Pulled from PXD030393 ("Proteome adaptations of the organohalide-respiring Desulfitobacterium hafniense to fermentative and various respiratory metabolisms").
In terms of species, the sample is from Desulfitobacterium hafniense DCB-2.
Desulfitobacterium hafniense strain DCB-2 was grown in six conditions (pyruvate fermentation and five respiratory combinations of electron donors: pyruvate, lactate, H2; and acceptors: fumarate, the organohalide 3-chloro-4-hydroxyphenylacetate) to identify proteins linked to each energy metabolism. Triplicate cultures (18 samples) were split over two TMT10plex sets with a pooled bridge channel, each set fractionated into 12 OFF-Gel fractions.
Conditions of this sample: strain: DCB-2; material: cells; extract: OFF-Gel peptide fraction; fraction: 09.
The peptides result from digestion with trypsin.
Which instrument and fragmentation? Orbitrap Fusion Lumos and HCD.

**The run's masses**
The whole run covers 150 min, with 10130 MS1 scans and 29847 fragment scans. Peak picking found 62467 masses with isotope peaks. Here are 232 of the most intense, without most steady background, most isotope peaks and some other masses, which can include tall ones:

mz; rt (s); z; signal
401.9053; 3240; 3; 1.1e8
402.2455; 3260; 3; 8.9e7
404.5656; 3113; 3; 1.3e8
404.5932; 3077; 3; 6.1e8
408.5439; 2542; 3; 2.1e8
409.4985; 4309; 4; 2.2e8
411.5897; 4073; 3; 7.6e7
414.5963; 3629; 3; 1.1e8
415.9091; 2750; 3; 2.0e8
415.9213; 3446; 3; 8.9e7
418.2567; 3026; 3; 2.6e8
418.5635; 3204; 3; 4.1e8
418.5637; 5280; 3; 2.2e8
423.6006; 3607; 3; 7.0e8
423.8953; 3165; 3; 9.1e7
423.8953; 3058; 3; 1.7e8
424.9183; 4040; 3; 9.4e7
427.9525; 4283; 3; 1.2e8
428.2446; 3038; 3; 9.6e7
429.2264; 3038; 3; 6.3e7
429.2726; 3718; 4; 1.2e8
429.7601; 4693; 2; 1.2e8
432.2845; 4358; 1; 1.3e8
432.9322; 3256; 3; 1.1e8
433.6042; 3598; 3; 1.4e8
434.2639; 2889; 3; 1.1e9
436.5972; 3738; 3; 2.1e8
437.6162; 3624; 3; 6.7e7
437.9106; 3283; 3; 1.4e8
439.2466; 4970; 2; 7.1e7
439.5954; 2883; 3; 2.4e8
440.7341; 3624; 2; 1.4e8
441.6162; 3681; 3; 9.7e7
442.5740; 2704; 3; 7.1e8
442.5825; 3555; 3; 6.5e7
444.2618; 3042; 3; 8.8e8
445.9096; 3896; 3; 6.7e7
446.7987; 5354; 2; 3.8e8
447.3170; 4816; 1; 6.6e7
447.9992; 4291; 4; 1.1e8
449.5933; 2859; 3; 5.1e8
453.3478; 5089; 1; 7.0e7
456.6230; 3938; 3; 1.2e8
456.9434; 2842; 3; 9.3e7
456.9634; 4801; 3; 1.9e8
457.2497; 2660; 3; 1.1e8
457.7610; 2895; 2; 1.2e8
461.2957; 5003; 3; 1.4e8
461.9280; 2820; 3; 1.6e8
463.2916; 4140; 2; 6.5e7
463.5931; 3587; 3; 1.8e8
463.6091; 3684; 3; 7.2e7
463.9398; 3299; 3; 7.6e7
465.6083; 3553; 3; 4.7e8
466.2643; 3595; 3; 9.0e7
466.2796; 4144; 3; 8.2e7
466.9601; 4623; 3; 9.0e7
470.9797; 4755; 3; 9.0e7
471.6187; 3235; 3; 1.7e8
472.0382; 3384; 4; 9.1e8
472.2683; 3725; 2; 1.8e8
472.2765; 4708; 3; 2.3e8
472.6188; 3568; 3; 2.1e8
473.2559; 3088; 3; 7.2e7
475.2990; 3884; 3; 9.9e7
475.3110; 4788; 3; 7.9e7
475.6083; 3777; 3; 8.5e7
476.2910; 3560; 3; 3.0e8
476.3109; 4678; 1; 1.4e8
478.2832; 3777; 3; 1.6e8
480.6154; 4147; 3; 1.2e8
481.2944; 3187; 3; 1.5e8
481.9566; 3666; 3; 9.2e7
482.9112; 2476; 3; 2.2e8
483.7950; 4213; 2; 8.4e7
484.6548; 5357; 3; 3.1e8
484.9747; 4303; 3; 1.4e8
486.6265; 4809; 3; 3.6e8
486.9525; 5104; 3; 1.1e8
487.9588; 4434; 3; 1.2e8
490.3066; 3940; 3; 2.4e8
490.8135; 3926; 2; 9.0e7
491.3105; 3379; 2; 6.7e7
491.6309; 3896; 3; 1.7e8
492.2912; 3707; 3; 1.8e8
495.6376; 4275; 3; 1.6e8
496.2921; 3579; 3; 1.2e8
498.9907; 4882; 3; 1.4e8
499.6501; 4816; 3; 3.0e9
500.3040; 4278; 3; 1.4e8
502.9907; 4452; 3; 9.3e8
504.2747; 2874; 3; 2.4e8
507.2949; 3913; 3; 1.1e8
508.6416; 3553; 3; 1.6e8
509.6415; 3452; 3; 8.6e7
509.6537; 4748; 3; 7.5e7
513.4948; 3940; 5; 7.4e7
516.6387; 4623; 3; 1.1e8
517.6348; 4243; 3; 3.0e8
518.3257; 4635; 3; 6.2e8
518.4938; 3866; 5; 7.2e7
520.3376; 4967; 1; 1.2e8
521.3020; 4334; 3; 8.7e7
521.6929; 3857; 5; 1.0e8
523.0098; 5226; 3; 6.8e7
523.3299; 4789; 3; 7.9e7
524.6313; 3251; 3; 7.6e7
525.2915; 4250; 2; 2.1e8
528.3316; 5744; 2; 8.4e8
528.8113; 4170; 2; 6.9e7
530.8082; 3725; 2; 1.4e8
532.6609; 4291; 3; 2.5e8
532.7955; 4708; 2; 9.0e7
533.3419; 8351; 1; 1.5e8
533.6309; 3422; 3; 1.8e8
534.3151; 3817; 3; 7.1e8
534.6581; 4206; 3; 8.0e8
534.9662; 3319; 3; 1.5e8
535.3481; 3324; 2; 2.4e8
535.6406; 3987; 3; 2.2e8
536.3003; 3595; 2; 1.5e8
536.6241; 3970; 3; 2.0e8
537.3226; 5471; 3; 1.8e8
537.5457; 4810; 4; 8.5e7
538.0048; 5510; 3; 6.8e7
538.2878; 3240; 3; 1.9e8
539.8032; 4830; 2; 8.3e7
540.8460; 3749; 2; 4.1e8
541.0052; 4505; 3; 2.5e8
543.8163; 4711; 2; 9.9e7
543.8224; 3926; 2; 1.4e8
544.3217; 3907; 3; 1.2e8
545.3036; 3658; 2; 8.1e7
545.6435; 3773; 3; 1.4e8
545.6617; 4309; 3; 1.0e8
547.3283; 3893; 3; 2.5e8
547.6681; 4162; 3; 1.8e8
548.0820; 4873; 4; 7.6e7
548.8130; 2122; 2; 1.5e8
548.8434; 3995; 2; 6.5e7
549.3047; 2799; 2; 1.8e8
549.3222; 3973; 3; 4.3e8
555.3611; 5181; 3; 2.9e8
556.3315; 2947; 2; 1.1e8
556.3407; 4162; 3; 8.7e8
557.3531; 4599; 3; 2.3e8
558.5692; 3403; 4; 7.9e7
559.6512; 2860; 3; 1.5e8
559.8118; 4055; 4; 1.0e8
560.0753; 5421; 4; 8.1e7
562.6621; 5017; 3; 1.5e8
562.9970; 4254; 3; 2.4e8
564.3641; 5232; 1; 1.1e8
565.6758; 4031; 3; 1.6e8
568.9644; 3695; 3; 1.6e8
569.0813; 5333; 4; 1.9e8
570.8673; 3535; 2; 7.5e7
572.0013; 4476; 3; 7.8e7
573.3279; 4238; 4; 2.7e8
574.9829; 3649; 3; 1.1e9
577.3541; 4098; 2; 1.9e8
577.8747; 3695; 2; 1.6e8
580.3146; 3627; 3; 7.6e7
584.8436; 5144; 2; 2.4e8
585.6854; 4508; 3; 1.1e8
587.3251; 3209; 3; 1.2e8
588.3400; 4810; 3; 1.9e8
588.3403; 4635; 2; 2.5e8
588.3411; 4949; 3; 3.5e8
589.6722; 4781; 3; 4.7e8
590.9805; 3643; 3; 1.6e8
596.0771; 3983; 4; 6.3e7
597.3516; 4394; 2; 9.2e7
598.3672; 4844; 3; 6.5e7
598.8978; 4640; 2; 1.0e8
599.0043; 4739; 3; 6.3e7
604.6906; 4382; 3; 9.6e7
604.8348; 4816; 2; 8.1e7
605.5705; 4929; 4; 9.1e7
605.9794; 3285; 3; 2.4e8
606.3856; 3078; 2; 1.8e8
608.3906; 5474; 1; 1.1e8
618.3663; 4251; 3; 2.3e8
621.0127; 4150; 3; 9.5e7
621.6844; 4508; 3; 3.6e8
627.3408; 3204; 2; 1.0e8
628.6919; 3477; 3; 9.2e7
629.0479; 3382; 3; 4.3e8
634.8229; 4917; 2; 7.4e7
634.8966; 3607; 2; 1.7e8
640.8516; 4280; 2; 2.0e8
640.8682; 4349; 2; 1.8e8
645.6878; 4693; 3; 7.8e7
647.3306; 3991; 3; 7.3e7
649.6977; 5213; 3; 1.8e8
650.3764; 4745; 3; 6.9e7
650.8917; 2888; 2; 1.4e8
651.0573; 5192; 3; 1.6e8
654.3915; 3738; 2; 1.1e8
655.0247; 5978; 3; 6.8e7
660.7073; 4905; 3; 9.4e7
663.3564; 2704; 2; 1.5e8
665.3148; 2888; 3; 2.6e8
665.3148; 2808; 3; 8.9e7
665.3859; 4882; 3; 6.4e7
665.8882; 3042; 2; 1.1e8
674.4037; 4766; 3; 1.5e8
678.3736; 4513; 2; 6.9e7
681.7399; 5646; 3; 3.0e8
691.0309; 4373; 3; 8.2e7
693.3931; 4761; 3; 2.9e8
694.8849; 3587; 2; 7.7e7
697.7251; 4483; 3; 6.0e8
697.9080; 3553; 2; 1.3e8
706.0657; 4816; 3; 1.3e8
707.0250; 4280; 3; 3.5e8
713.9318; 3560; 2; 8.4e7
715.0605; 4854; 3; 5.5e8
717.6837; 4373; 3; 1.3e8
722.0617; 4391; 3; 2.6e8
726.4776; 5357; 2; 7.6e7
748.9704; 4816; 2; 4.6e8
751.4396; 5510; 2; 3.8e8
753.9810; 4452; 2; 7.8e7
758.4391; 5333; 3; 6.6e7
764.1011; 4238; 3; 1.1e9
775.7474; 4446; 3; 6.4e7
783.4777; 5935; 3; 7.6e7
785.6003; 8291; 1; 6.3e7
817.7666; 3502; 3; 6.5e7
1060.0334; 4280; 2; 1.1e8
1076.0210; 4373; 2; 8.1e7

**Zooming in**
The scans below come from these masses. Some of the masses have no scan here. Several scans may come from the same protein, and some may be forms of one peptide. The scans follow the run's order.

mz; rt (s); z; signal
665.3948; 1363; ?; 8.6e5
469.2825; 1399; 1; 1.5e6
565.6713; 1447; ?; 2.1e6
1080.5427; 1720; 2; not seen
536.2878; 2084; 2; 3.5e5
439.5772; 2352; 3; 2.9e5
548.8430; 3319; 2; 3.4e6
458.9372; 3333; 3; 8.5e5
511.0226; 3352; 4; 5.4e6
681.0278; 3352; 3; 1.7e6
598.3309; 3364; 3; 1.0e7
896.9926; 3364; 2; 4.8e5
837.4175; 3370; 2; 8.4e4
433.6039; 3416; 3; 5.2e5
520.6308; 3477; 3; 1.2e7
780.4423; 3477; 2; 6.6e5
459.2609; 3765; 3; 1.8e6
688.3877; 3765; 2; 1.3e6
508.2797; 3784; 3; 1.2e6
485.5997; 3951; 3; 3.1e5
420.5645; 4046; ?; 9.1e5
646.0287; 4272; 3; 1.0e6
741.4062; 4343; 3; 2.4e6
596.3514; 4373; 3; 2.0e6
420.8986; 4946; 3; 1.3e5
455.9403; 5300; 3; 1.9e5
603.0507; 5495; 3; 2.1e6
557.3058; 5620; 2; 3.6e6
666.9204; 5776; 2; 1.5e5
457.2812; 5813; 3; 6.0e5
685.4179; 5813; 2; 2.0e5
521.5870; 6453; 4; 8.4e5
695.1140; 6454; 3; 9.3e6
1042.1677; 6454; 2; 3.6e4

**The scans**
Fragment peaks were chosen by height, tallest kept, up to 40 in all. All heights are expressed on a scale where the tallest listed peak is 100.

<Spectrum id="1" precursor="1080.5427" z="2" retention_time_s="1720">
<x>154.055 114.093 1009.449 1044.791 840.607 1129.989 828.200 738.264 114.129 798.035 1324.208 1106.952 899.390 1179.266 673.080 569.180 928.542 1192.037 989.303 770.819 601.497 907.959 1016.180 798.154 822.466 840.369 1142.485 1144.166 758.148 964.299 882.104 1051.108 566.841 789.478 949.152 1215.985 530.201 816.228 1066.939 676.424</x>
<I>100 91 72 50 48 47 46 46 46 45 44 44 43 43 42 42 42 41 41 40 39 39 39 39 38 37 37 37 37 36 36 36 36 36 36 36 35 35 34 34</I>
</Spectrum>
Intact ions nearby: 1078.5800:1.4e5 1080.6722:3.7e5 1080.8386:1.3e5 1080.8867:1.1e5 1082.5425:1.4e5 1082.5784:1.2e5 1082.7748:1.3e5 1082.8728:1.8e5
Peak assignments: none
Likeliest peptide: not identified

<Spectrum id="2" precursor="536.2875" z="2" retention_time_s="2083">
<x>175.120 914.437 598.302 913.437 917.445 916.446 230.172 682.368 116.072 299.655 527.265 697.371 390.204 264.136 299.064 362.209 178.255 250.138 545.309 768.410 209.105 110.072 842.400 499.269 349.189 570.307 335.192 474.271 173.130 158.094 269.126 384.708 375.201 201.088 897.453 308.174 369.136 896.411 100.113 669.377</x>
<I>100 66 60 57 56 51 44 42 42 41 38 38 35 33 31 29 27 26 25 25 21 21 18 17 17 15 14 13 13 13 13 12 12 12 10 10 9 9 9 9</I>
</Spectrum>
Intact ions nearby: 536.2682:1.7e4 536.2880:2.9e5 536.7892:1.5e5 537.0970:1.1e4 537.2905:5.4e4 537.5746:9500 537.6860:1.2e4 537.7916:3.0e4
Peak assignments: y_1 +R 175.120; y_3 +AE 375.201; y_4 +V 474.271; y_5 +A 545.309; y_6 +H 682.368; b_1 +[TMT6plex]-C[Carbamidomethyl] 390.204; b_2 +H 527.265; b_3 +A 598.302; b_4 +V 697.371; b_4++ 349.189; b_5 +A 768.410; b_5++ 384.708; b_6 +E 897.453; y_1-NH3 158.094; a_1 362.209; a_2 499.269; a_3 570.307; a_4 669.377; int AE 201.088; int HA 209.105; int HAV 308.174; imm. H 110.072; tag ion 230.172
Likeliest peptide: [TMT6plex]-C[Carbamidomethyl]HAVAER (prob. 0.99)

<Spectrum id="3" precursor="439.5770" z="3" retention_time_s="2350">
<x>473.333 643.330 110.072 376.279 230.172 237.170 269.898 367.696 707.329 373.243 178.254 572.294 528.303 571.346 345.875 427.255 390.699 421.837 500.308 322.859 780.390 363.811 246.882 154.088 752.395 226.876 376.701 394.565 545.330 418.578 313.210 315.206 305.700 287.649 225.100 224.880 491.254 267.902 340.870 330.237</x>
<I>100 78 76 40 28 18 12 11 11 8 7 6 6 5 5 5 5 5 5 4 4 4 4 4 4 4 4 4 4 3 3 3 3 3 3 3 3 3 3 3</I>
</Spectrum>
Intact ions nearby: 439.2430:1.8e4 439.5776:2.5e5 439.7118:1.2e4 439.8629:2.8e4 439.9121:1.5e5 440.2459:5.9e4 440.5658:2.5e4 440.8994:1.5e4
Peak assignments: y_1 +K[TMT6plex] 376.279; y_2 +P 473.333; y_2++ 237.170; y_3++ +H 305.700; b_2 +[TMT6plex]-M[Oxidation]N 491.254; b_4 +TD 707.329; b_2-CH4SO 427.255; b_3-CH4SO 528.303; b_4-CH4SO 643.330; b_5-CH4SO 780.390; imm. H 110.072; tag ion 230.172
Likeliest peptide: [TMT6plex]-M[Oxidation]NTDHPK[TMT6plex] (prob. 0.98)

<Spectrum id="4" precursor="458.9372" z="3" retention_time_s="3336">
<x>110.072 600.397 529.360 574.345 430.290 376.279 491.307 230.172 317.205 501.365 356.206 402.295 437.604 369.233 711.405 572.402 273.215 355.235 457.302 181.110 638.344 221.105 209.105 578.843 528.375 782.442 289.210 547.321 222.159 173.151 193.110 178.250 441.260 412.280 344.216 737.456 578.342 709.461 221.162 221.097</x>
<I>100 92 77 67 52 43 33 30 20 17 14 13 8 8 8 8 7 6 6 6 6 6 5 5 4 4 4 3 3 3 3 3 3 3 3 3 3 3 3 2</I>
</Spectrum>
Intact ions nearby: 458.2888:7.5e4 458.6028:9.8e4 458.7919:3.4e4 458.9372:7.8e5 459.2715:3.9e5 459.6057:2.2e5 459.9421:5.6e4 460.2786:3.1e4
Peak assignments: y_1 +K[TMT6plex] 376.279; y_2 +D 491.307; y_3 +M[Oxidation] 638.344; b_1 +[TMT6plex]-S 317.205; b_2 +L 430.290; b_3 +V 529.360; b_4 +A 600.397; b_5 +H 737.456; b_5++ 369.233; y_3-CH4SO 574.345; y_4-CH4SO 711.405; y_5-CH4SO 782.442; b_2-H2O 412.280; a_1 289.210; a_2 402.295; a_3 501.365; a_4 572.402; a_5 709.461; prec-CH4SO+++ 437.604; int AH-CO 181.110; int AH 209.105; imm. H 110.072; tag ion 230.172
Likeliest peptide: [TMT6plex]-SLVAHM[Oxidation]DK[TMT6plex] (prob. 0.99)

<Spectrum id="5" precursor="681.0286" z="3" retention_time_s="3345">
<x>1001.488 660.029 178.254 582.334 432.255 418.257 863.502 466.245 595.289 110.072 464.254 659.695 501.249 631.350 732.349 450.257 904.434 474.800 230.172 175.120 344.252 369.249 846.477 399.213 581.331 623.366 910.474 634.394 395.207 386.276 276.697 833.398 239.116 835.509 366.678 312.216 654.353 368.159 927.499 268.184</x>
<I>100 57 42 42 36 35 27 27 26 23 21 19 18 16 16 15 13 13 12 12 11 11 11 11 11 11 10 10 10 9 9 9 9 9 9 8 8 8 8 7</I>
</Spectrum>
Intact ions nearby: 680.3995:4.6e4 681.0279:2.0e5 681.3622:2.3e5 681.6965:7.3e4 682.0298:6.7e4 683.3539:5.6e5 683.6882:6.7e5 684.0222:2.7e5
Peak assignments: y_1 +R 175.120; y_3 +YG 395.207; y_4 +A 466.245; y_5 +E 595.289; y_6 +H 732.349; y_6++ 366.678; y_7 +T 833.398; y_8 +A 904.434; y_9 +P 1001.488; y_9++ 501.249; b_1 +[TMT6plex]-R 386.276; b_6 927.499; b_6++ 464.254; b_4-NH3 634.394; b_6-CH4SO 863.502; b_6-NH3 910.474; prec-CH4SO+++ 659.695; int TH 239.116; int THE 368.159; imm. H 110.072; tag ion 230.172
Likeliest peptide: [TMT6plex]-RPPAM[Oxidation]EIPATHEAYGR (prob. 0.99)

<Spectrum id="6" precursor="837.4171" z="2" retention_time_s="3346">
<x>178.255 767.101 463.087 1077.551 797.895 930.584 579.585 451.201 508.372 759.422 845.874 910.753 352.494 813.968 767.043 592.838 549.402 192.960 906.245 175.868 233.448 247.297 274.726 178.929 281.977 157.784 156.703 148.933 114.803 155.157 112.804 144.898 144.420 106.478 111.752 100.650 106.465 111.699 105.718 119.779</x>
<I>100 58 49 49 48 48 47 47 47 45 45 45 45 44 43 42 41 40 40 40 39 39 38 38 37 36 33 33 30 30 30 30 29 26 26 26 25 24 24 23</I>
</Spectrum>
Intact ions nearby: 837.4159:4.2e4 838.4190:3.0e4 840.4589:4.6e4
Peak assignments: none
Likeliest peptide: unknown

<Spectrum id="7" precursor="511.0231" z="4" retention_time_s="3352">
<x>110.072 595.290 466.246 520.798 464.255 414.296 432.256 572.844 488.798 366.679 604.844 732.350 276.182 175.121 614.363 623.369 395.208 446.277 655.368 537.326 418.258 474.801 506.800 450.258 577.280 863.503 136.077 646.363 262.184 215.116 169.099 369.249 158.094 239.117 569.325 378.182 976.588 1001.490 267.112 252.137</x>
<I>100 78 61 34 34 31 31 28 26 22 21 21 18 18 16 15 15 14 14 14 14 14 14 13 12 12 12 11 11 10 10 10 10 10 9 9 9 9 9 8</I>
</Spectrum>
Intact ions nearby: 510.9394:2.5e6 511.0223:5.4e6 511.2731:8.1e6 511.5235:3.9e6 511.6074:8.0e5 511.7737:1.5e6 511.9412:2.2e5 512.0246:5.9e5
The same neutral mass as scan 5, at another charge and at about the same time. The peaks in common include scan 5's b_6++, y_1, y_3, y_4, y_5, y_6, y_6++ and y_9.
Peak assignments: y_1 +R 175.121; y_3 +YG 395.208; y_4 +A 466.246; y_5 +E 595.290; y_6 +H 732.350; y_6++ 366.679; y_9 +PAT 1001.490; b_6++ 464.255; b_7++ +I 520.798; b_8++ +P 569.325; b_9++ +A 604.844; b_10++ +T 655.368; y_1-NH3 158.094; y_2-NH3 215.116; y_3-NH3 378.182; y_5-H2O 577.280; b_6-CH4SO 863.503; b_7-CH4SO 976.588; b_10-H2O++ 646.363; int PA 169.099; int TH 239.117; int HE 267.112; imm. H 110.072; imm. Y 136.077
Likeliest peptide: [TMT6plex]-RPPAM[Oxidation]EIPATHEAYGR (prob. 0.99)

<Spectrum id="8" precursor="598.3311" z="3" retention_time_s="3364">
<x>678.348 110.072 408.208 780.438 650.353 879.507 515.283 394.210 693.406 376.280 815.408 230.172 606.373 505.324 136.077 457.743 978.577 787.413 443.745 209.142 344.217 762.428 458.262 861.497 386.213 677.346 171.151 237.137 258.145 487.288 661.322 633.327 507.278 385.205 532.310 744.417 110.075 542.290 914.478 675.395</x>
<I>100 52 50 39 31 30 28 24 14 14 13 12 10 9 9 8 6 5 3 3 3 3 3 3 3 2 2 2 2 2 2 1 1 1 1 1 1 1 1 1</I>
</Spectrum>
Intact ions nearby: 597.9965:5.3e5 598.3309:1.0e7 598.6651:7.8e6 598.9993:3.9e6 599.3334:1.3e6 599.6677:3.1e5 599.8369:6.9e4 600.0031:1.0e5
Peak assignments: y_1 +K[TMT6plex] 376.280; y_2 +E 505.324; y_3 +T 606.373; y_4 +S 693.406; y_5 +S 780.438; y_6 +V 879.507; y_7 +V 978.577; b_1 +[TMT6plex]-N 344.217; b_2 +N 458.262; b_3 +G 515.283; b_4 +Y 678.348; b_5 +H 815.408; b_5++ 408.208; b_6 +V 914.478; b_6++ 457.743; b_7++ +V 507.278; y_4-H2O 675.395; y_5-H2O 762.428; y_6-H2O 861.497; b_4-NH3 661.322; a_3 487.288; a_4 650.353; a_5 787.413; int HV-CO 209.142; int HV 237.137; imm. H 110.072; imm. Y 136.077; tag ion 230.172
Likeliest peptide: [TMT6plex]-NNGYHVVSSTEK[TMT6plex] (prob. 0.99)

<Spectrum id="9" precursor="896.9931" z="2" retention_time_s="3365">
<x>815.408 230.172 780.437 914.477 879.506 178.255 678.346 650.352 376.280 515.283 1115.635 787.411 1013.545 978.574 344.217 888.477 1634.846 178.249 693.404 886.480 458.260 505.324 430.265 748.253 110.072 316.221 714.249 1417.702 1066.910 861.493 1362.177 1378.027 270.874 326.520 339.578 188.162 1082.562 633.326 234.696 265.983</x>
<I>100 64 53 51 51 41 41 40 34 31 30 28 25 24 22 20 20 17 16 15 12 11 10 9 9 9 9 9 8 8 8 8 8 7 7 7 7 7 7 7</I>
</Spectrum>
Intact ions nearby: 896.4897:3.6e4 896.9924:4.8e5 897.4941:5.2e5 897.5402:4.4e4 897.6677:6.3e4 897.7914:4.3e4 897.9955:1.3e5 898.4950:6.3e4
Same neutral mass as scan 8, at another charge and at about the same time. The peaks in common include that scan's b_5, b_6, y_1, y_2, y_4, y_5, y_6 and y_7.
Peak assignments: y_1 +K[TMT6plex] 376.280; y_2 +E 505.324; y_4 +ST 693.404; y_5 +S 780.437; y_6 +V 879.506; y_7 +V 978.574; y_8 +H 1115.635; b_1 +[TMT6plex]-N 344.217; b_2 +N 458.260; b_3 +G 515.283; b_4 +Y 678.346; b_5 +H 815.408; b_6 +V 914.477; b_7 +V 1013.545; b_11 1417.702; y_6-H2O 861.493; b_8-H2O 1082.562; a_1 316.221; a_2 430.265; a_4 650.352; a_5 787.411; a_6 886.480; prec-NH3++ 888.477; imm. H 110.072; tag ion 230.172
Likeliest peptide: [TMT6plex]-NNGYHVVSSTEK[TMT6plex] (prob. 0.99)

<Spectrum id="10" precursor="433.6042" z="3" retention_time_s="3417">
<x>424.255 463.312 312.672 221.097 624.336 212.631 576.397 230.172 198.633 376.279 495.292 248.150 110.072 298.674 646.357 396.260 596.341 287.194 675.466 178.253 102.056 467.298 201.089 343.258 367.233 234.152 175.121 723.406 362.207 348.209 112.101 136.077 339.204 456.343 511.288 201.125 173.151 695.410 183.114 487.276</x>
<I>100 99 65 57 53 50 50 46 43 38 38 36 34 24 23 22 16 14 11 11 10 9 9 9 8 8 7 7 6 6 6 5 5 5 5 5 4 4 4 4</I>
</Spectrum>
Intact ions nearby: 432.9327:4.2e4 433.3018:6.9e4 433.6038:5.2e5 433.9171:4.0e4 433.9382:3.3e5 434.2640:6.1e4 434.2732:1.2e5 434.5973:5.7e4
Peak assignments: y_1 +K[TMT6plex] 376.279; y_2 +S 463.312; y_3 +L 576.397; y_4 +V 675.466; b_1 +[TMT6plex]-G 287.194; b_2 +H 424.255; b_2++ 212.631; b_3 +A 495.292; b_3++ 248.150; b_4 +E 624.336; b_4++ 312.672; b_5 +V 723.406; b_5++ 362.207; a_2 396.260; a_3 467.298; a_4 596.341; a_5 695.410; int LS-H2O 183.114; int AE 201.089; int LS 201.125; imm. E 102.056; imm. H 110.072; tag ion 230.172
Likeliest peptide: [TMT6plex]-GHAEVLSK[TMT6plex] (prob. 0.99)

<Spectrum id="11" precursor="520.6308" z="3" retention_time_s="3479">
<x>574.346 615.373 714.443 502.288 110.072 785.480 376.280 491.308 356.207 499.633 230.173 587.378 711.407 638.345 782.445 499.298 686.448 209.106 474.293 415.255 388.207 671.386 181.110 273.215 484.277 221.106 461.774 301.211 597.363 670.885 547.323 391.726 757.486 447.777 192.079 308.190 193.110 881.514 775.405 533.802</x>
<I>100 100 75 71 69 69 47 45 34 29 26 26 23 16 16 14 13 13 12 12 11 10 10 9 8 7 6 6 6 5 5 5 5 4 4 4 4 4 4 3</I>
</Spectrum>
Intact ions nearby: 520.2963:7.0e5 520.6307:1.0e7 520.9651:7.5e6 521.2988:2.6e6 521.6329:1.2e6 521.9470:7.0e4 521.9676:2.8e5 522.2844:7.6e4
Relative to scan 4, the neutral mass is about 185.08 Da heavier. The peaks in common include that scan's y_1, y_2 and y_3. Shifted by that mass, divided by the ion's charge: scan 4's b_1 to 502.288 (b_3 here), b_2 to 615.373 (b_4 here), b_3 to 714.443 (b_5 here), b_4 to 785.480 (b_6 here), b_5++ to 461.774 (b_7++ here).
Peak assignments: y_1 +K[TMT6plex] 376.280; y_2 +D 491.308; y_3 +M[Oxidation] 638.345; y_4 +H 775.405; y_4++ 388.207; b_1 +[TMT6plex]-A 301.211; b_2 +N 415.255; b_3 +S 502.288; b_4 +L 615.373; b_5 +V 714.443; b_6 +A 785.480; b_7++ +H 461.774; y_3-CH4SO 574.346; y_4-CH4SO 711.407; y_4-CH4SO++ 356.207; y_5-CH4SO 782.445; y_6-CH4SO 881.514; b_3-H2O 484.277; b_4-H2O 597.363; a_1 273.215; a_3 474.293; a_4 587.378; a_5 686.448; a_6 757.486; prec-CH4SO+++ 499.298; int AH-CO 181.110; int AH 209.106; imm. H 110.072; tag ion 230.173
Likeliest peptide: [TMT6plex]-ANSLVAHM[Oxidation]DK[TMT6plex] (prob. 0.99)

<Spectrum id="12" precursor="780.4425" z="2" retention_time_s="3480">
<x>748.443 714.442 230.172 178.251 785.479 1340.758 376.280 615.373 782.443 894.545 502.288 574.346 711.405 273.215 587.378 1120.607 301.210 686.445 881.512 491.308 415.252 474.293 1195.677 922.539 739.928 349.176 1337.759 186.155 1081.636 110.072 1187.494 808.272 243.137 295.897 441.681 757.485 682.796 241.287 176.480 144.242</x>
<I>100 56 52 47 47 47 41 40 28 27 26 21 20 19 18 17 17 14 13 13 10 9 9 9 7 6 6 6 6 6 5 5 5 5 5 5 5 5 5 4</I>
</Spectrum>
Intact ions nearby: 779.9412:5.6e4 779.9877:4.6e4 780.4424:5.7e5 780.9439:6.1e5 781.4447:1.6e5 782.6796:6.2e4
The same neutral mass as scan 11, in a different charge state and at about the same time. The peaks in common include scan 11's b_1, b_2, b_3, b_4, b_5, b_6, y_1 and y_2.
Peak assignments: y_1 +K[TMT6plex] 376.280; y_2 +D 491.308; b_1 +[TMT6plex]-A 301.210; b_2 +N 415.252; b_3 +S 502.288; b_4 +L 615.373; b_5 +V 714.442; b_6 +A 785.479; b_7 +H 922.539; y_3-CH4SO 574.346; y_4-CH4SO 711.405; y_5-CH4SO 782.443; y_6-CH4SO 881.512; y_8-CH4SO 1081.636; y_9-CH4SO 1195.677; b_9-CH4SO 1120.607; a_1 273.215; a_3 474.293; a_4 587.378; a_5 686.445; a_6 757.485; a_7 894.545; prec-CH4SO++ 748.443; imm. H 110.072; tag ion 230.172
Likeliest peptide: [TMT6plex]-ANSLVAHM[Oxidation]DK[TMT6plex] (prob. 0.99)

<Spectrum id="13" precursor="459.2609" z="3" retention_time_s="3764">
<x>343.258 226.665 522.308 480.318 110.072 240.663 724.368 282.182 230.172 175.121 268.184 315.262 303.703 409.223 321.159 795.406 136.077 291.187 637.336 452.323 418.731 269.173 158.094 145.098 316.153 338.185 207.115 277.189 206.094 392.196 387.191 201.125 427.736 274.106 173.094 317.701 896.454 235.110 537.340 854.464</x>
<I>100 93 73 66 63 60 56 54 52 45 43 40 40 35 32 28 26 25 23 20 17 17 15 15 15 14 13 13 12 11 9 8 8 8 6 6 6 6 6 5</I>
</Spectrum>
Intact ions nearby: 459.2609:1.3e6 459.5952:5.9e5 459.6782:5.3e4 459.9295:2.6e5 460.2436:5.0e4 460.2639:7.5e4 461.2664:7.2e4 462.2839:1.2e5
Peak assignments: y_1 +R 175.121; y_2 +Y 338.185; y_3 +A 409.223; y_4 +L 522.308; y_5 +D 637.336; y_6 +S 724.368; y_7 +A 795.406; y_8 +T 896.454; b_1 +[TMT6plex]-L 343.258; b_2 +H 480.318; b_2++ 240.663; b_3++ +T 291.187; b_6 +ASD 854.464; b_6++ 427.736; y_1-NH3 158.094; y_2-NH3 321.159; y_3-NH3 392.196; b_3-H2O++ 282.182; b_4-H2O++ 317.701; b_6-H2O++ 418.731; a_1 315.262; a_2 452.323; int TA-CO 145.098; int TA 173.094; int AY-CO 207.115; int AY 235.110; int ASD 274.106; int SDL 316.153; int ASDL 387.191; imm. H 110.072; imm. Y 136.077; tag ion 230.172
Likeliest peptide: [TMT6plex]-LHTASDLAYR (prob. 0.99)

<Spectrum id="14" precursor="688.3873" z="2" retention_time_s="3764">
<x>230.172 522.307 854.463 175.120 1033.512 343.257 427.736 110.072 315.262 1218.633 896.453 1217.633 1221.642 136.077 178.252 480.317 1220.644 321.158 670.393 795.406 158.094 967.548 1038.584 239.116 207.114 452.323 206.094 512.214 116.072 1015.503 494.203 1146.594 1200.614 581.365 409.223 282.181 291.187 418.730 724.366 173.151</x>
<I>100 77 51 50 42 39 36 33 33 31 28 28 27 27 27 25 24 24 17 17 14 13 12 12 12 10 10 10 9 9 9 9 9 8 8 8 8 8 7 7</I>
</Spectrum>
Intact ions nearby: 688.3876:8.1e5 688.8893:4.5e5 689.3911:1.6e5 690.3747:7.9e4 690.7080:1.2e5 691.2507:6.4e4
Same neutral mass as scan 13, in a different charge state and at about the same time. Shared peaks include scan 13's b_6, b_6++, y_1, y_3, y_4, y_6, y_7 and y_8.
Peak assignments: y_1 +R 175.120; y_3 +AY 409.223; y_4 +L 522.307; y_6 +SD 724.366; y_7 +A 795.406; y_8 +T 896.453; y_9 +H 1033.512; b_1 +[TMT6plex]-L 343.257; b_2 +H 480.317; b_3 +T 581.365; b_6 +ASD 854.463; b_6++ 427.736; b_7 +L 967.548; b_8 +A 1038.584; y_1-NH3 158.094; y_2-NH3 321.158; y_9-H2O 1015.503; b_6-H2O++ 418.730; a_1 315.262; a_2 452.323; int HT 239.116; imm. H 110.072; imm. Y 136.077; tag ion 230.172
Likeliest peptide: [TMT6plex]-LHTASDLAYR (prob. 0.99)

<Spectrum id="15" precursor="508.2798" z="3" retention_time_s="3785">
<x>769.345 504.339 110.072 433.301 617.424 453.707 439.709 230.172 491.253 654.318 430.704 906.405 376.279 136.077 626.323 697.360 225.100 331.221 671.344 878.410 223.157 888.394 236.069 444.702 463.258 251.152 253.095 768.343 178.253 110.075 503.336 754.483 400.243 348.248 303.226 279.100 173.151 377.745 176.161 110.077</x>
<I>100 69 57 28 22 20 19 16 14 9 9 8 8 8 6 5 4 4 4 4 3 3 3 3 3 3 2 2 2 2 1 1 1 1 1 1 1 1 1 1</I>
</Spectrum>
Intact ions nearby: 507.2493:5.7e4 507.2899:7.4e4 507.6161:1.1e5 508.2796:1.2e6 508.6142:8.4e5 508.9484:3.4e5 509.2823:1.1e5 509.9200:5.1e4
Peak assignments: y_1 +K[TMT6plex] 376.279; y_2 +G 433.301; y_3 +A 504.339; y_4 +L 617.424; y_5 +H 754.483; y_5++ 377.745; b_1 +[TMT6plex]-T 331.221; b_2 +C[Carbamidomethyl] 491.253; b_3 +Y 654.318; b_4 +D 769.345; b_5 +H 906.405; b_5++ 453.707; b_5-H2O 888.394; b_5-H2O++ 444.702; a_1 303.226; a_2 463.258; a_3 626.323; a_5 878.410; int HL-CO 223.157; int DH-CO 225.100; int HL 251.152; int DH 253.095; int YD 279.100; imm. H 110.072; imm. Y 136.077; tag ion 230.172
Likeliest peptide: [TMT6plex]-TC[Carbamidomethyl]YDHLAGK[TMT6plex] (prob. 0.99)

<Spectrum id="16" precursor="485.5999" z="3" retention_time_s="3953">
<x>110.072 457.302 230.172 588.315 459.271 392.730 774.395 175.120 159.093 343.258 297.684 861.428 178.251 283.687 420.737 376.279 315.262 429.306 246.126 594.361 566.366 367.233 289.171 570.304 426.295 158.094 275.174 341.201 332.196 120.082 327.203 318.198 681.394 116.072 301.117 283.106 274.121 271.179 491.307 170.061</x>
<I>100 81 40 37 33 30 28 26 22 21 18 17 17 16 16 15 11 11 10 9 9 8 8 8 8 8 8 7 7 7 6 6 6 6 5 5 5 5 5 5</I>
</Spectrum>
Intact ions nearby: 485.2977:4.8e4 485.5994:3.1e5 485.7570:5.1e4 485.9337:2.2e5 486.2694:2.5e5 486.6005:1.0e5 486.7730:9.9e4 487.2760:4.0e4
Peak assignments: y_1 +R 175.120; y_4 +GNL 459.271; y_5 +E 588.315; y_6 +W 774.395; y_7 +S 861.428; b_1 +[TMT6plex]-I 343.258; b_2 +N 457.302; b_3 +H 594.361; b_3++ 297.684; b_4 +S 681.394; b_4++ 341.201; y_1-NH3 158.094; y_2-NH3 271.179; y_5-H2O 570.304; b_3-NH3++ 289.171; b_4-H2O++ 332.196; a_1 315.262; a_2 429.306; a_3 566.366; int SW-CO 246.126; int SW 274.121; int EGN-H2O 283.106; int EGN 301.117; imm. H 110.072; imm. W 159.093; tag ion 230.172
Likeliest peptide: [TMT6plex]-INHSWEGNLR (prob. 0.99)

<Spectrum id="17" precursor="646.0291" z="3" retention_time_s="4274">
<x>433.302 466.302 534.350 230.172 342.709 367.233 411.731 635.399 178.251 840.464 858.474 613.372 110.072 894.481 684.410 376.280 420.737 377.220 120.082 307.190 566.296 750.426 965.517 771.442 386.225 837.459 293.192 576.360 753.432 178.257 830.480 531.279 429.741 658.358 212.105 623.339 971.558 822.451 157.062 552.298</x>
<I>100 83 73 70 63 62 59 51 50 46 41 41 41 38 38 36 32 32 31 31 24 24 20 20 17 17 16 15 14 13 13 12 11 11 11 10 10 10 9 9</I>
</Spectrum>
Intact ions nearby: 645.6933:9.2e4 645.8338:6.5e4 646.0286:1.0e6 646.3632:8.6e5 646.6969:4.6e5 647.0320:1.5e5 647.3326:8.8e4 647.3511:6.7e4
Peak assignments: y_1 +K[TMT6plex] 376.280; y_2 +G 433.302; y_3 +T 534.350; y_4 +T 635.399; y_5 +D 750.426; y_6 +S 837.459; y_7 +G 894.481; y_8 +A 965.517; b_1 +[TMT6plex]-H 367.233; b_2 +V 466.302; b_3 +F 613.372; b_3++ 307.190; b_4 +A 684.410; b_4++ 342.709; b_5 +S 771.442; b_5++ 386.225; b_6 +S 858.474; b_6++ 429.741; b_7 +L 971.558; b_5-H2O 753.432; b_5-H2O++ 377.220; b_6-H2O 840.464; b_6-H2O++ 420.737; a_6 830.480; imm. H 110.072; imm. F 120.082; tag ion 230.172
Likeliest peptide: [TMT6plex]-HVFASSLAGSDTTGK[TMT6plex] (prob. 0.99)

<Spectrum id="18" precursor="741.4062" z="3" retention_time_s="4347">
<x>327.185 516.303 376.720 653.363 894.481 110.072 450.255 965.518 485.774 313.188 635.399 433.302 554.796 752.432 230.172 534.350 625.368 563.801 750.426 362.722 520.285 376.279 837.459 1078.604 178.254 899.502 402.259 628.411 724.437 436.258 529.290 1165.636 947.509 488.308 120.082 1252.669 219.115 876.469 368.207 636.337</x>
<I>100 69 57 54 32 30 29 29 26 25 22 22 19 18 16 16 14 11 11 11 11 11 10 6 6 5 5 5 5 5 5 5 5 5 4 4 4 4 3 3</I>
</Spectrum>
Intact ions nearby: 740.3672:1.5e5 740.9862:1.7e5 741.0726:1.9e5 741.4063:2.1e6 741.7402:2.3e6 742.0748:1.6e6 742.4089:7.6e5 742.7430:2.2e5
Relative to scan 17, the neutral mass is about 286.13 Da heavier. Recurring here: that scan's y_1, y_2, y_3, y_4, y_5, y_6, y_7 and y_8. Shifted by that mass, divided by the ion's charge: that scan's b_1 to 653.363 (b_4 here), b_2 to 752.432 (b_5 here), b_3 to 899.502 (b_6 here), b_3++ to 450.255 (b_6++ here), b_4++ to 485.774 (b_7++ here).
Peak assignments: y_1 +K[TMT6plex] 376.279; y_2 +G 433.302; y_3 +T 534.350; y_4 +T 635.399; y_5 +D 750.426; y_6 +S 837.459; y_7 +G 894.481; y_8 +A 965.518; y_9 +L 1078.604; y_10 +S 1165.636; y_11 +S 1252.669; b_2 +[TMT6plex]-TA 402.259; b_3 +N 516.303; b_4 +H 653.363; b_4++ 327.185; b_5 +V 752.432; b_5++ 376.720; b_6 +F 899.502; b_6++ 450.255; b_7++ +A 485.774; b_8++ +S 529.290; y_7-H2O 876.469; y_8-H2O 947.509; b_4-NH3 636.337; b_5-NH3++ 368.207; b_8-H2O++ 520.285; b_9-H2O++ 563.801; a_3 488.308; a_4 625.368; a_5 724.437; int FA 219.115; imm. H 110.072; imm. F 120.082; tag ion 230.172
Likeliest peptide: [TMT6plex]-TANHVFASSLAGSDTTGK[TMT6plex] (prob. 0.99)

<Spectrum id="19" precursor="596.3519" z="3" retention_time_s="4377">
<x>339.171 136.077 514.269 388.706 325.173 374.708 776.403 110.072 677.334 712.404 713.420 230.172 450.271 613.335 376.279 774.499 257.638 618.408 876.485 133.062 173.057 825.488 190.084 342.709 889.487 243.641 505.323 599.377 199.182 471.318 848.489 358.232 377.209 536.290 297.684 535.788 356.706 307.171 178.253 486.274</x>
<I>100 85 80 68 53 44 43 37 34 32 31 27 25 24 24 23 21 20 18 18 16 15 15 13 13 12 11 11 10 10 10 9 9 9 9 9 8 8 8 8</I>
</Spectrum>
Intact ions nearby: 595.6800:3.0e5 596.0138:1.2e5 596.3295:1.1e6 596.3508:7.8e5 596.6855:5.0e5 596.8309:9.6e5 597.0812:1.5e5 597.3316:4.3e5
Peak assignments: y_1 +K[TMT6plex] 376.279; y_2 +E 505.323; y_3 +L 618.408; y_5 +GV 774.499; b_1 +[TMT6plex]-Q 358.232; b_2 +L 471.318; b_3 +Q 599.377; b_4 +N 713.420; b_5 +Y 876.485; b_7++ +HG 535.788; a_5 848.489; imm. H 110.072; imm. Y 136.077; tag ion 230.172; b_7++ isotope 536.290
Likeliest peptide: [TMT6plex]-QLQNYHGVLEK[TMT6plex] (prob. 0.99)

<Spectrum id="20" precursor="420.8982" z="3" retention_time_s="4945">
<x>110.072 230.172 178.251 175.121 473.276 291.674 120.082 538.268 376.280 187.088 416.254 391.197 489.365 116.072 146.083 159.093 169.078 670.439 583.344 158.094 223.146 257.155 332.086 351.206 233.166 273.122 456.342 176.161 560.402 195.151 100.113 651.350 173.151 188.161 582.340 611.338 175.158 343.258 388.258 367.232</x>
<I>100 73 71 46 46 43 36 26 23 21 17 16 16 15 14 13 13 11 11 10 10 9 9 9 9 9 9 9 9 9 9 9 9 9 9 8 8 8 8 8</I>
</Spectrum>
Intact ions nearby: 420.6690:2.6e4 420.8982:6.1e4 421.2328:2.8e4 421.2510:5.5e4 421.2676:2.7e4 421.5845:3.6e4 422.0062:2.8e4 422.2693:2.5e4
Peak assignments: y_1 +R 175.121; y_3 +TD 391.197; y_4 +F 538.268; y_5 +L 651.350; b_1 +[TMT6plex]-W 416.254; b_2 +G 473.276; y_1-NH3 158.094; y_2-NH3 273.122; a_1 388.258; a_3 582.340; imm. H 110.072; imm. F 120.082; imm. W 159.093; tag ion 230.172
Likeliest peptide: [TMT6plex]-WGHLFTDR (prob. 0.95)

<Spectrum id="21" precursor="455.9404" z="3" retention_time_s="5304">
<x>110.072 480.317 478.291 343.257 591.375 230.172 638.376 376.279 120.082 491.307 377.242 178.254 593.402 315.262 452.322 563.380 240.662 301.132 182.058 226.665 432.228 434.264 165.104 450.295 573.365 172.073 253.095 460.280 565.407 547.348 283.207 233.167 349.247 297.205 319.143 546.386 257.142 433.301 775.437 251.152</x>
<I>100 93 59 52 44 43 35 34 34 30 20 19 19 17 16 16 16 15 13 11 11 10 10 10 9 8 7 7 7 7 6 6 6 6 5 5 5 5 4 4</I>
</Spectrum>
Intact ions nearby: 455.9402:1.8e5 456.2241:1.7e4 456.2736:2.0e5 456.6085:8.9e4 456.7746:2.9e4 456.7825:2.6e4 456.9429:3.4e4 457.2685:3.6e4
Peak assignments: y_1 +K[TMT6plex] 376.279; y_2 +D 491.307; y_3 +F 638.376; y_4 +H 775.437; b_1 +[TMT6plex]-F 377.242; b_2 +T 478.291; b_3 +L 591.375; b_2-H2O 460.280; b_3-H2O 573.365; a_1 349.247; a_2 450.295; a_3 563.380; int LH 251.152; imm. H 110.072; imm. F 120.082; tag ion 230.172
Likeliest peptide: [TMT6plex]-FTLHFDK[TMT6plex] (prob. 0.99)

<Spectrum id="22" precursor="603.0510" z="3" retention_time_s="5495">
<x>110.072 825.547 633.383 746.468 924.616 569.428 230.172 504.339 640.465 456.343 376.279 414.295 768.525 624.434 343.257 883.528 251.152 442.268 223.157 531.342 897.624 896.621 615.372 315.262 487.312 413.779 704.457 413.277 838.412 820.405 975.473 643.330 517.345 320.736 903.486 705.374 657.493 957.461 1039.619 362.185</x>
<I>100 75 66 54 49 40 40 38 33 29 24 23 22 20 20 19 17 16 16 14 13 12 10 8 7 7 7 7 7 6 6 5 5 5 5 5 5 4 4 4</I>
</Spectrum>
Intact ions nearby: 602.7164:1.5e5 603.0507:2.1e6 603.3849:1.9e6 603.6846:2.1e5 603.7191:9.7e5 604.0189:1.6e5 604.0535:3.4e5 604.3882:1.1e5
Peak assignments: y_1 +K[TMT6plex] 376.279; y_2 +Q 504.339; y_3 +E 633.383; y_4 +L 746.468; y_5 +H 883.528; y_5++ 442.268; y_7 +GV 1039.619; b_1 +[TMT6plex]-L 343.257; b_2 +L 456.343; b_3 +L 569.428; b_4 +A 640.465; b_5 +Q 768.525; b_6 +G 825.547; b_7 +V 924.616; b_8++ +H 531.342; y_2-NH3 487.312; y_3-H2O 615.372; a_1 315.262; a_7 896.621; int HL-CO 223.157; int HL 251.152; imm. H 110.072; tag ion 230.172; a_7 isotope 897.624
Likeliest peptide: [TMT6plex]-LLLAQGVHLEQK[TMT6plex] (prob. 0.99)

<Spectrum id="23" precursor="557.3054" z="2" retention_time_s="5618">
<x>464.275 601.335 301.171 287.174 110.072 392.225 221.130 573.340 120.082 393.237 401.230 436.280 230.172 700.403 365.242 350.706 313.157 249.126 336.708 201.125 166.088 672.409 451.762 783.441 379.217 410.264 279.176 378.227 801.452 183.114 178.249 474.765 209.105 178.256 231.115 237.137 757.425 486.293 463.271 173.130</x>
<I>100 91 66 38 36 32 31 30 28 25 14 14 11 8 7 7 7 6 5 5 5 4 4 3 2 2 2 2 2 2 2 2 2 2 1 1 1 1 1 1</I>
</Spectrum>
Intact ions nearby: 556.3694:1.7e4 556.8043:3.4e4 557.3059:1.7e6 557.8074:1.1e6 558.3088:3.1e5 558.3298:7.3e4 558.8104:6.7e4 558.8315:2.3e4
Peak assignments: y_1 +F 166.088; y_2 +F 313.157; b_1 +[TMT6plex]-Y 393.237; b_2 +A 464.275; b_3 +H 601.335; b_4 +V 700.403; b_4++ 350.706; b_5 +T 801.452; b_5++ 401.230; b_6++ +F 474.765; b_5-H2O 783.441; b_5-H2O++ 392.225; a_1 365.242; a_2 436.280; a_3 573.340; a_4 672.409; int VT-CO 173.130; int VT-H2O 183.114; int VT 201.125; int AH 209.105; int TF-CO 221.130; int TF-H2O 231.115; int HV 237.137; int TF 249.126; imm. H 110.072; imm. F 120.082; tag ion 230.172
Likeliest peptide: [TMT6plex]-YAHVTFF (prob. 0.98)

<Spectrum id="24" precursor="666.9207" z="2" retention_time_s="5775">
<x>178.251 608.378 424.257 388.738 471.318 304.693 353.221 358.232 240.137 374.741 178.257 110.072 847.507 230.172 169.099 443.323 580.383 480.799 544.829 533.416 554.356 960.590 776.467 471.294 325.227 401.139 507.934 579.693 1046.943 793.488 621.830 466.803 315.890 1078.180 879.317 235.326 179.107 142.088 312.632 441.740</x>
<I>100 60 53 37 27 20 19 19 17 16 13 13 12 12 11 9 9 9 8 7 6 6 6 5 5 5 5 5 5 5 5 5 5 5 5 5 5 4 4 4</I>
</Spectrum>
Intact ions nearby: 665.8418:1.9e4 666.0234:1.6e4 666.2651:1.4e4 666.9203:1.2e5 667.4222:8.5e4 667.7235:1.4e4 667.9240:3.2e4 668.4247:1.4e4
Peak assignments: b_1 +[TMT6plex]-Q 358.232; b_2 +I 471.318; b_3 +H 608.378; b_5 +PA 776.467; b_5++ 388.738; b_6 +A 847.507; b_6++ 424.257; b_7 +L 960.590; b_7++ 480.799; b_8++ +Q 544.829; a_2 443.323; a_3 580.383; int PA 169.099; int PAA 240.137; int PAAL 353.221; imm. H 110.072; tag ion 230.172
Likeliest peptide: [TMT6plex]-QIHPAALQIL (prob. 0.99)

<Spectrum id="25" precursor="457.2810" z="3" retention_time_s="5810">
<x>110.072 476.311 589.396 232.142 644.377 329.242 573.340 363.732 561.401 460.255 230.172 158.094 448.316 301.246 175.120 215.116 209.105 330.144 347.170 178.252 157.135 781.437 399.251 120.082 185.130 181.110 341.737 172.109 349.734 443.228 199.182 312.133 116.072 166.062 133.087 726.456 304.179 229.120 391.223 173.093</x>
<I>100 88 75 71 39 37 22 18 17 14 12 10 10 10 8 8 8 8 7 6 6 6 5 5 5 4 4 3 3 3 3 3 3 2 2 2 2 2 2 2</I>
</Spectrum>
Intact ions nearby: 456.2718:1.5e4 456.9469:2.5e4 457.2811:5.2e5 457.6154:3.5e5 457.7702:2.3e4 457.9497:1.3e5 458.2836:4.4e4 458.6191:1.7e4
Peak assignments: y_1 +R 175.120; y_2 +G 232.142; y_3 +D 347.170; y_4 +L 460.255; y_5 +L 573.340; y_6 +A 644.377; y_7 +H 781.437; y_7++ 391.223; b_1 +[TMT6plex]-V 329.242; b_2 +F 476.311; b_3 +I 589.396; b_4 +H 726.456; b_4++ 363.732; b_5++ +A 399.251; y_1-NH3 158.094; y_2-NH3 215.116; y_3-NH3 330.144; y_4-NH3 443.228; a_1 301.246; a_2 448.316; a_3 561.401; int AL-CO 157.135; int HA-CO 181.110; int AL 185.130; int HA 209.105; int LD 229.120; imm. H 110.072; imm. F 120.082; tag ion 230.172
Likeliest peptide: [TMT6plex]-VFIHALLDGR (prob. 0.99)

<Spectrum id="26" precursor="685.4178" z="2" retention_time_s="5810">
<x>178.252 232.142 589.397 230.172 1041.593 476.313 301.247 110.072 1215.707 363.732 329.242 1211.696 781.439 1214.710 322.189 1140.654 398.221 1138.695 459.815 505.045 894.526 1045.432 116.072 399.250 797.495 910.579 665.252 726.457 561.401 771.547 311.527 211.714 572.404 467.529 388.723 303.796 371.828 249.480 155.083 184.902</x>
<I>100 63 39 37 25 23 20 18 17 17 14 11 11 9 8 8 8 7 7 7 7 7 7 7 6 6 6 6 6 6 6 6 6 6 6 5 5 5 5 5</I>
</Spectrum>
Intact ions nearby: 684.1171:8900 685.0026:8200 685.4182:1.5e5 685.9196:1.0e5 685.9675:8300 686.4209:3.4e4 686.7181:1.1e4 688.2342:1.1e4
Same neutral mass as scan 25, at another charge and at about the same time. The peaks in common include that scan's b_1, b_2, b_3, b_4, b_5++, y_2 and y_7.
Peak assignments: y_2 +GR 232.142; y_7 781.439; y_8 +I 894.526; y_9 +F 1041.593; b_1 +[TMT6plex]-V 329.242; b_2 +F 476.313; b_3 +I 589.397; b_4 +H 726.457; b_5 +A 797.495; b_5++ 399.250; b_6 +L 910.579; b_8 +LD 1138.695; a_1 301.247; a_3 561.401; int IHA 322.189; int FIH 398.221; imm. H 110.072; tag ion 230.172
Likeliest peptide: [TMT6plex]-VFIHALLDGR (prob. 0.99)

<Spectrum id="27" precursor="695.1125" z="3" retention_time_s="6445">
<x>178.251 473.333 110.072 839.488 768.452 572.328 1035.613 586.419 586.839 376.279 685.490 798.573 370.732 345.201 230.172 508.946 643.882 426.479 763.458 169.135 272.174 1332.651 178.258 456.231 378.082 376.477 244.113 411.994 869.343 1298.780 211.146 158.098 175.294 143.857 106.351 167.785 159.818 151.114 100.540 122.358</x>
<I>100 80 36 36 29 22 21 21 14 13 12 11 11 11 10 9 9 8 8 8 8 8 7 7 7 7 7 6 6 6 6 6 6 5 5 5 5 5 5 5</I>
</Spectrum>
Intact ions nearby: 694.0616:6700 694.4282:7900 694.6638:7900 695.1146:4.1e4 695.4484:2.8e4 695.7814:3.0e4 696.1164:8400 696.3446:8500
Peak assignments: y_1 +K[TMT6plex] 376.279; y_2 +P 473.333; y_3 +I 586.419; y_4 +V 685.490; y_5 +L 798.573; b_1 +[TMT6plex]-D 345.201; b_3 +IN 572.328; b_5 +PV 768.452; b_6 +A 839.488; b_8 +PV 1035.613; b_9++ +H 586.839; int IP 211.146; imm. H 110.072; tag ion 230.172
Likeliest peptide: [TMT6plex]-DINPVAPVHLLVIPK[TMT6plex] (prob. 0.99)

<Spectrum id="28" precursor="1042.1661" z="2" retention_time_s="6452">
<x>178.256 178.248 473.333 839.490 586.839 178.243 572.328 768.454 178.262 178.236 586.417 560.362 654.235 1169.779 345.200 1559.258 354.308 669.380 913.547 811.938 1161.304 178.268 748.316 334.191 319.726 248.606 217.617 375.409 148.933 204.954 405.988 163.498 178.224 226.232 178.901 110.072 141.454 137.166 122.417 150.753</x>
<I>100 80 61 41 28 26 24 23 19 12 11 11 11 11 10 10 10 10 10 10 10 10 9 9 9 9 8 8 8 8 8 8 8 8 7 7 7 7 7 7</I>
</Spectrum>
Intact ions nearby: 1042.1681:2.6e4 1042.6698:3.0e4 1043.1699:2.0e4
Same neutral mass as scan 27, at another charge and at about the same time. The peaks in common include scan 27's b_1, b_3, b_5, b_6, b_9++, y_2 and y_3.
Peak assignments: y_2 +PK[TMT6plex] 473.333; y_3 +I 586.417; b_1 +[TMT6plex]-D 345.200; b_3 +IN 572.328; b_4 +P 669.380; b_5 +V 768.454; b_6 +A 839.490; b_9++ +PVH 586.839; int PVH 334.191; int PVHLL 560.362; imm. H 110.072
Likeliest peptide: [TMT6plex]-DINPVAPVHLLVIPK[TMT6plex] (prob. 0.99)

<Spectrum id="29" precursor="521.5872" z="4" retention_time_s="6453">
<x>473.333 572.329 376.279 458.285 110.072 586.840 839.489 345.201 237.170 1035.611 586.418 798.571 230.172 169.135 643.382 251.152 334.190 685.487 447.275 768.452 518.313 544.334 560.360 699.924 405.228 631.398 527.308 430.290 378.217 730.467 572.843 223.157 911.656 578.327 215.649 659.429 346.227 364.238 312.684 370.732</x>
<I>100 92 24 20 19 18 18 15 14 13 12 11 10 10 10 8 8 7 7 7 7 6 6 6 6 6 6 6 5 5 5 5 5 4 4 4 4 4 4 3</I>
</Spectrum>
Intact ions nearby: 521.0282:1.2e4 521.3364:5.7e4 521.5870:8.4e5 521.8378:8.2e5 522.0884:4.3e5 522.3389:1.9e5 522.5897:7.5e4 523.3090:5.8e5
The same neutral mass as scan 28, at another charge and at about the same time. Recurring here: that scan's b_1, b_3, b_5, b_6, b_9++, y_2 and y_3.
Peak assignments: y_1 +K[TMT6plex] 376.279; y_2 +P 473.333; y_2++ 237.170; y_3 +I 586.418; y_4 +V 685.487; y_5 +L 798.571; y_6 +L 911.656; b_1 +[TMT6plex]-D 345.201; b_2 +I 458.285; b_3 +N 572.329; b_5 +PV 768.452; b_6 +A 839.489; b_8 +PV 1035.611; b_9++ +H 586.840; b_10++ +L 643.382; b_11++ +L 699.924; b_9-NH3++ 578.327; a_2 430.290; a_3 544.334; int HL-CO 223.157; int HL 251.152; int PVH 334.190; int HLL 364.238; int APVH 405.228; int PVHL 447.275; int PVHLL 560.360; int PVHLLV 659.429; imm. H 110.072; tag ion 230.172
Likeliest peptide: [TMT6plex]-DINPVAPVHLLVIPK[TMT6plex] (prob. 0.99)

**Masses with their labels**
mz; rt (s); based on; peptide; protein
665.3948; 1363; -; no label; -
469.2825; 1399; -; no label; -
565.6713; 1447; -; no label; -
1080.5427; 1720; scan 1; no label; -
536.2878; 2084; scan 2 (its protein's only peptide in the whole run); [TMT6plex]-C[Carbamidomethyl]HAVAER; Diguanylate cyclase (B8FXR2) (rests on one peptide)
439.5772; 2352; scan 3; [TMT6plex]-M[Oxidation]NTDHPK[TMT6plex]; MucB/RseB N-terminal domain-containing protein (B8FZS6)
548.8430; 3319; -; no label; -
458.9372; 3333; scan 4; [TMT6plex]-SLVAHM[Oxidation]DK[TMT6plex]; Dipicolinic acid synthetase, B subunit (B8FQZ1)
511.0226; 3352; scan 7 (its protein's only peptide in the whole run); [TMT6plex]-RPPAM[Oxidation]EIPATHEAYGR; Sigma54 specific transcriptional regulator, Fis family (B8FQQ1) (rests on one peptide)
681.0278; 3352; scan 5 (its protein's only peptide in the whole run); [TMT6plex]-RPPAM[Oxidation]EIPATHEAYGR; Sigma54 specific transcriptional regulator, Fis family (B8FQQ1) (rests on one peptide)
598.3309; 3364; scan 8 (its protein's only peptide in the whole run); [TMT6plex]-NNGYHVVSSTEK[TMT6plex]; Threonylcarbamoyladenosine tRNA methylthiotransferase MtaB (B8FUN0) (rests on one peptide)
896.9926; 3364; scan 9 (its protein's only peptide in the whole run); [TMT6plex]-NNGYHVVSSTEK[TMT6plex]; Threonylcarbamoyladenosine tRNA methylthiotransferase MtaB (B8FUN0) (rests on one peptide)
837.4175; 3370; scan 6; no label; -
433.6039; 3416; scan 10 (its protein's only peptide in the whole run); [TMT6plex]-GHAEVLSK[TMT6plex]; AB hydrolase-1 domain-containing protein (B8FSW0) (rests on one peptide)
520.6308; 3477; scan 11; [TMT6plex]-ANSLVAHM[Oxidation]DK[TMT6plex]; Dipicolinic acid synthetase, B subunit (B8FQZ1)
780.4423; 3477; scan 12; [TMT6plex]-ANSLVAHM[Oxidation]DK[TMT6plex]; Dipicolinic acid synthetase, B subunit (B8FQZ1)
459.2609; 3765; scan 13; [TMT6plex]-LHTASDLAYR; Putative transcriptional regulator, ArsR family (B8FPD9)
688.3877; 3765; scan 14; [TMT6plex]-LHTASDLAYR; Putative transcriptional regulator, ArsR family (B8FPD9)
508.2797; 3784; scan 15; [TMT6plex]-TC[Carbamidomethyl]YDHLAGK[TMT6plex]; Putative transcriptional regulator, ArsR family (B8FPD9)
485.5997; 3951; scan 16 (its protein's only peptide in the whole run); [TMT6plex]-INHSWEGNLR; Sigma54 specific transcriptional regulator, Fis family (B8G0V4) (rests on one peptide)
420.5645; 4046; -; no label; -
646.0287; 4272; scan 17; [TMT6plex]-HVFASSLAGSDTTGK[TMT6plex]; Sigma54 specific transcriptional regulator, Fis family (B8FYI7)
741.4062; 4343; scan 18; [TMT6plex]-TANHVFASSLAGSDTTGK[TMT6plex]; Sigma54 specific transcriptional regulator, Fis family (B8FYI7)
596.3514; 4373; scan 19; [TMT6plex]-QLQNYHGVLEK[TMT6plex]; MucB/RseB N-terminal domain-containing protein (B8FZS6)
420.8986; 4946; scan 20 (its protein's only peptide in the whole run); [TMT6plex]-WGHLFTDR; Teichoic acid D-alanyltransferase (B8FZF1) (rests on one peptide)
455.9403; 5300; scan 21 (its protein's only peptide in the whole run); [TMT6plex]-FTLHFDK[TMT6plex]; SbsA Ig-like domain-containing protein (B8FPT5) (rests on one peptide)
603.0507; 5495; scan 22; [TMT6plex]-LLLAQGVHLEQK[TMT6plex]; FAD dependent oxidoreductase (B8FX11)
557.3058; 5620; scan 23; [TMT6plex]-YAHVTFF; gpmI
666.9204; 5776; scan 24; [TMT6plex]-QIHPAALQIL; Sigma54 specific transcriptional regulator, Fis family (B8FYI7)
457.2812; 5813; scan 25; [TMT6plex]-VFIHALLDGR; gpmI
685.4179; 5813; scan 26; [TMT6plex]-VFIHALLDGR; gpmI
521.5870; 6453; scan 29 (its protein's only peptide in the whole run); [TMT6plex]-DINPVAPVHLLVIPK[TMT6plex]; Histidine triad (HIT) protein (B8FUM8) (rests on one peptide)
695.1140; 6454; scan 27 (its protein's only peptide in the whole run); [TMT6plex]-DINPVAPVHLLVIPK[TMT6plex]; Histidine triad (HIT) protein (B8FUM8) (rests on one peptide)
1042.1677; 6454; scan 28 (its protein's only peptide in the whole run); [TMT6plex]-DINPVAPVHLLVIPK[TMT6plex]; Histidine triad (HIT) protein (B8FUM8) (rests on one peptide)

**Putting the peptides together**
- Scans 3 and 19: 2 peptides of MucB/RseB N-terminal domain-containing protein (Dhaf_1090, B8FZS6). These scans cover residues 1-7 and 143-153 of its 530 residues.
- Scans 4, 11 and 12: 2 peptides of Dipicolinic acid synthetase, B subunit (Dhaf_3661, B8FQZ1). These scans cover residues 164-173 of its 195 residues.
- Scans 13, 14 and 15: 2 peptides of Putative transcriptional regulator, ArsR family (Dhaf_1616, B8FPD9). These scans cover residues 36-45 and 117-125 of its 233 residues.
- Scans 17, 18 and 24: 3 peptides of Sigma54 specific transcriptional regulator, Fis family (Dhaf_1014, B8FYI7). These scans cover residues 231-248 and 531-540 of its 645 residues.
- Scans 23, 25 and 26: 2 peptides of 2,3-bisphosphoglycerate-independent phosphoglycerate mutase (gpmI, B8FXW0). These scans cover residues 142-151 and 334-340 of its 511 residues.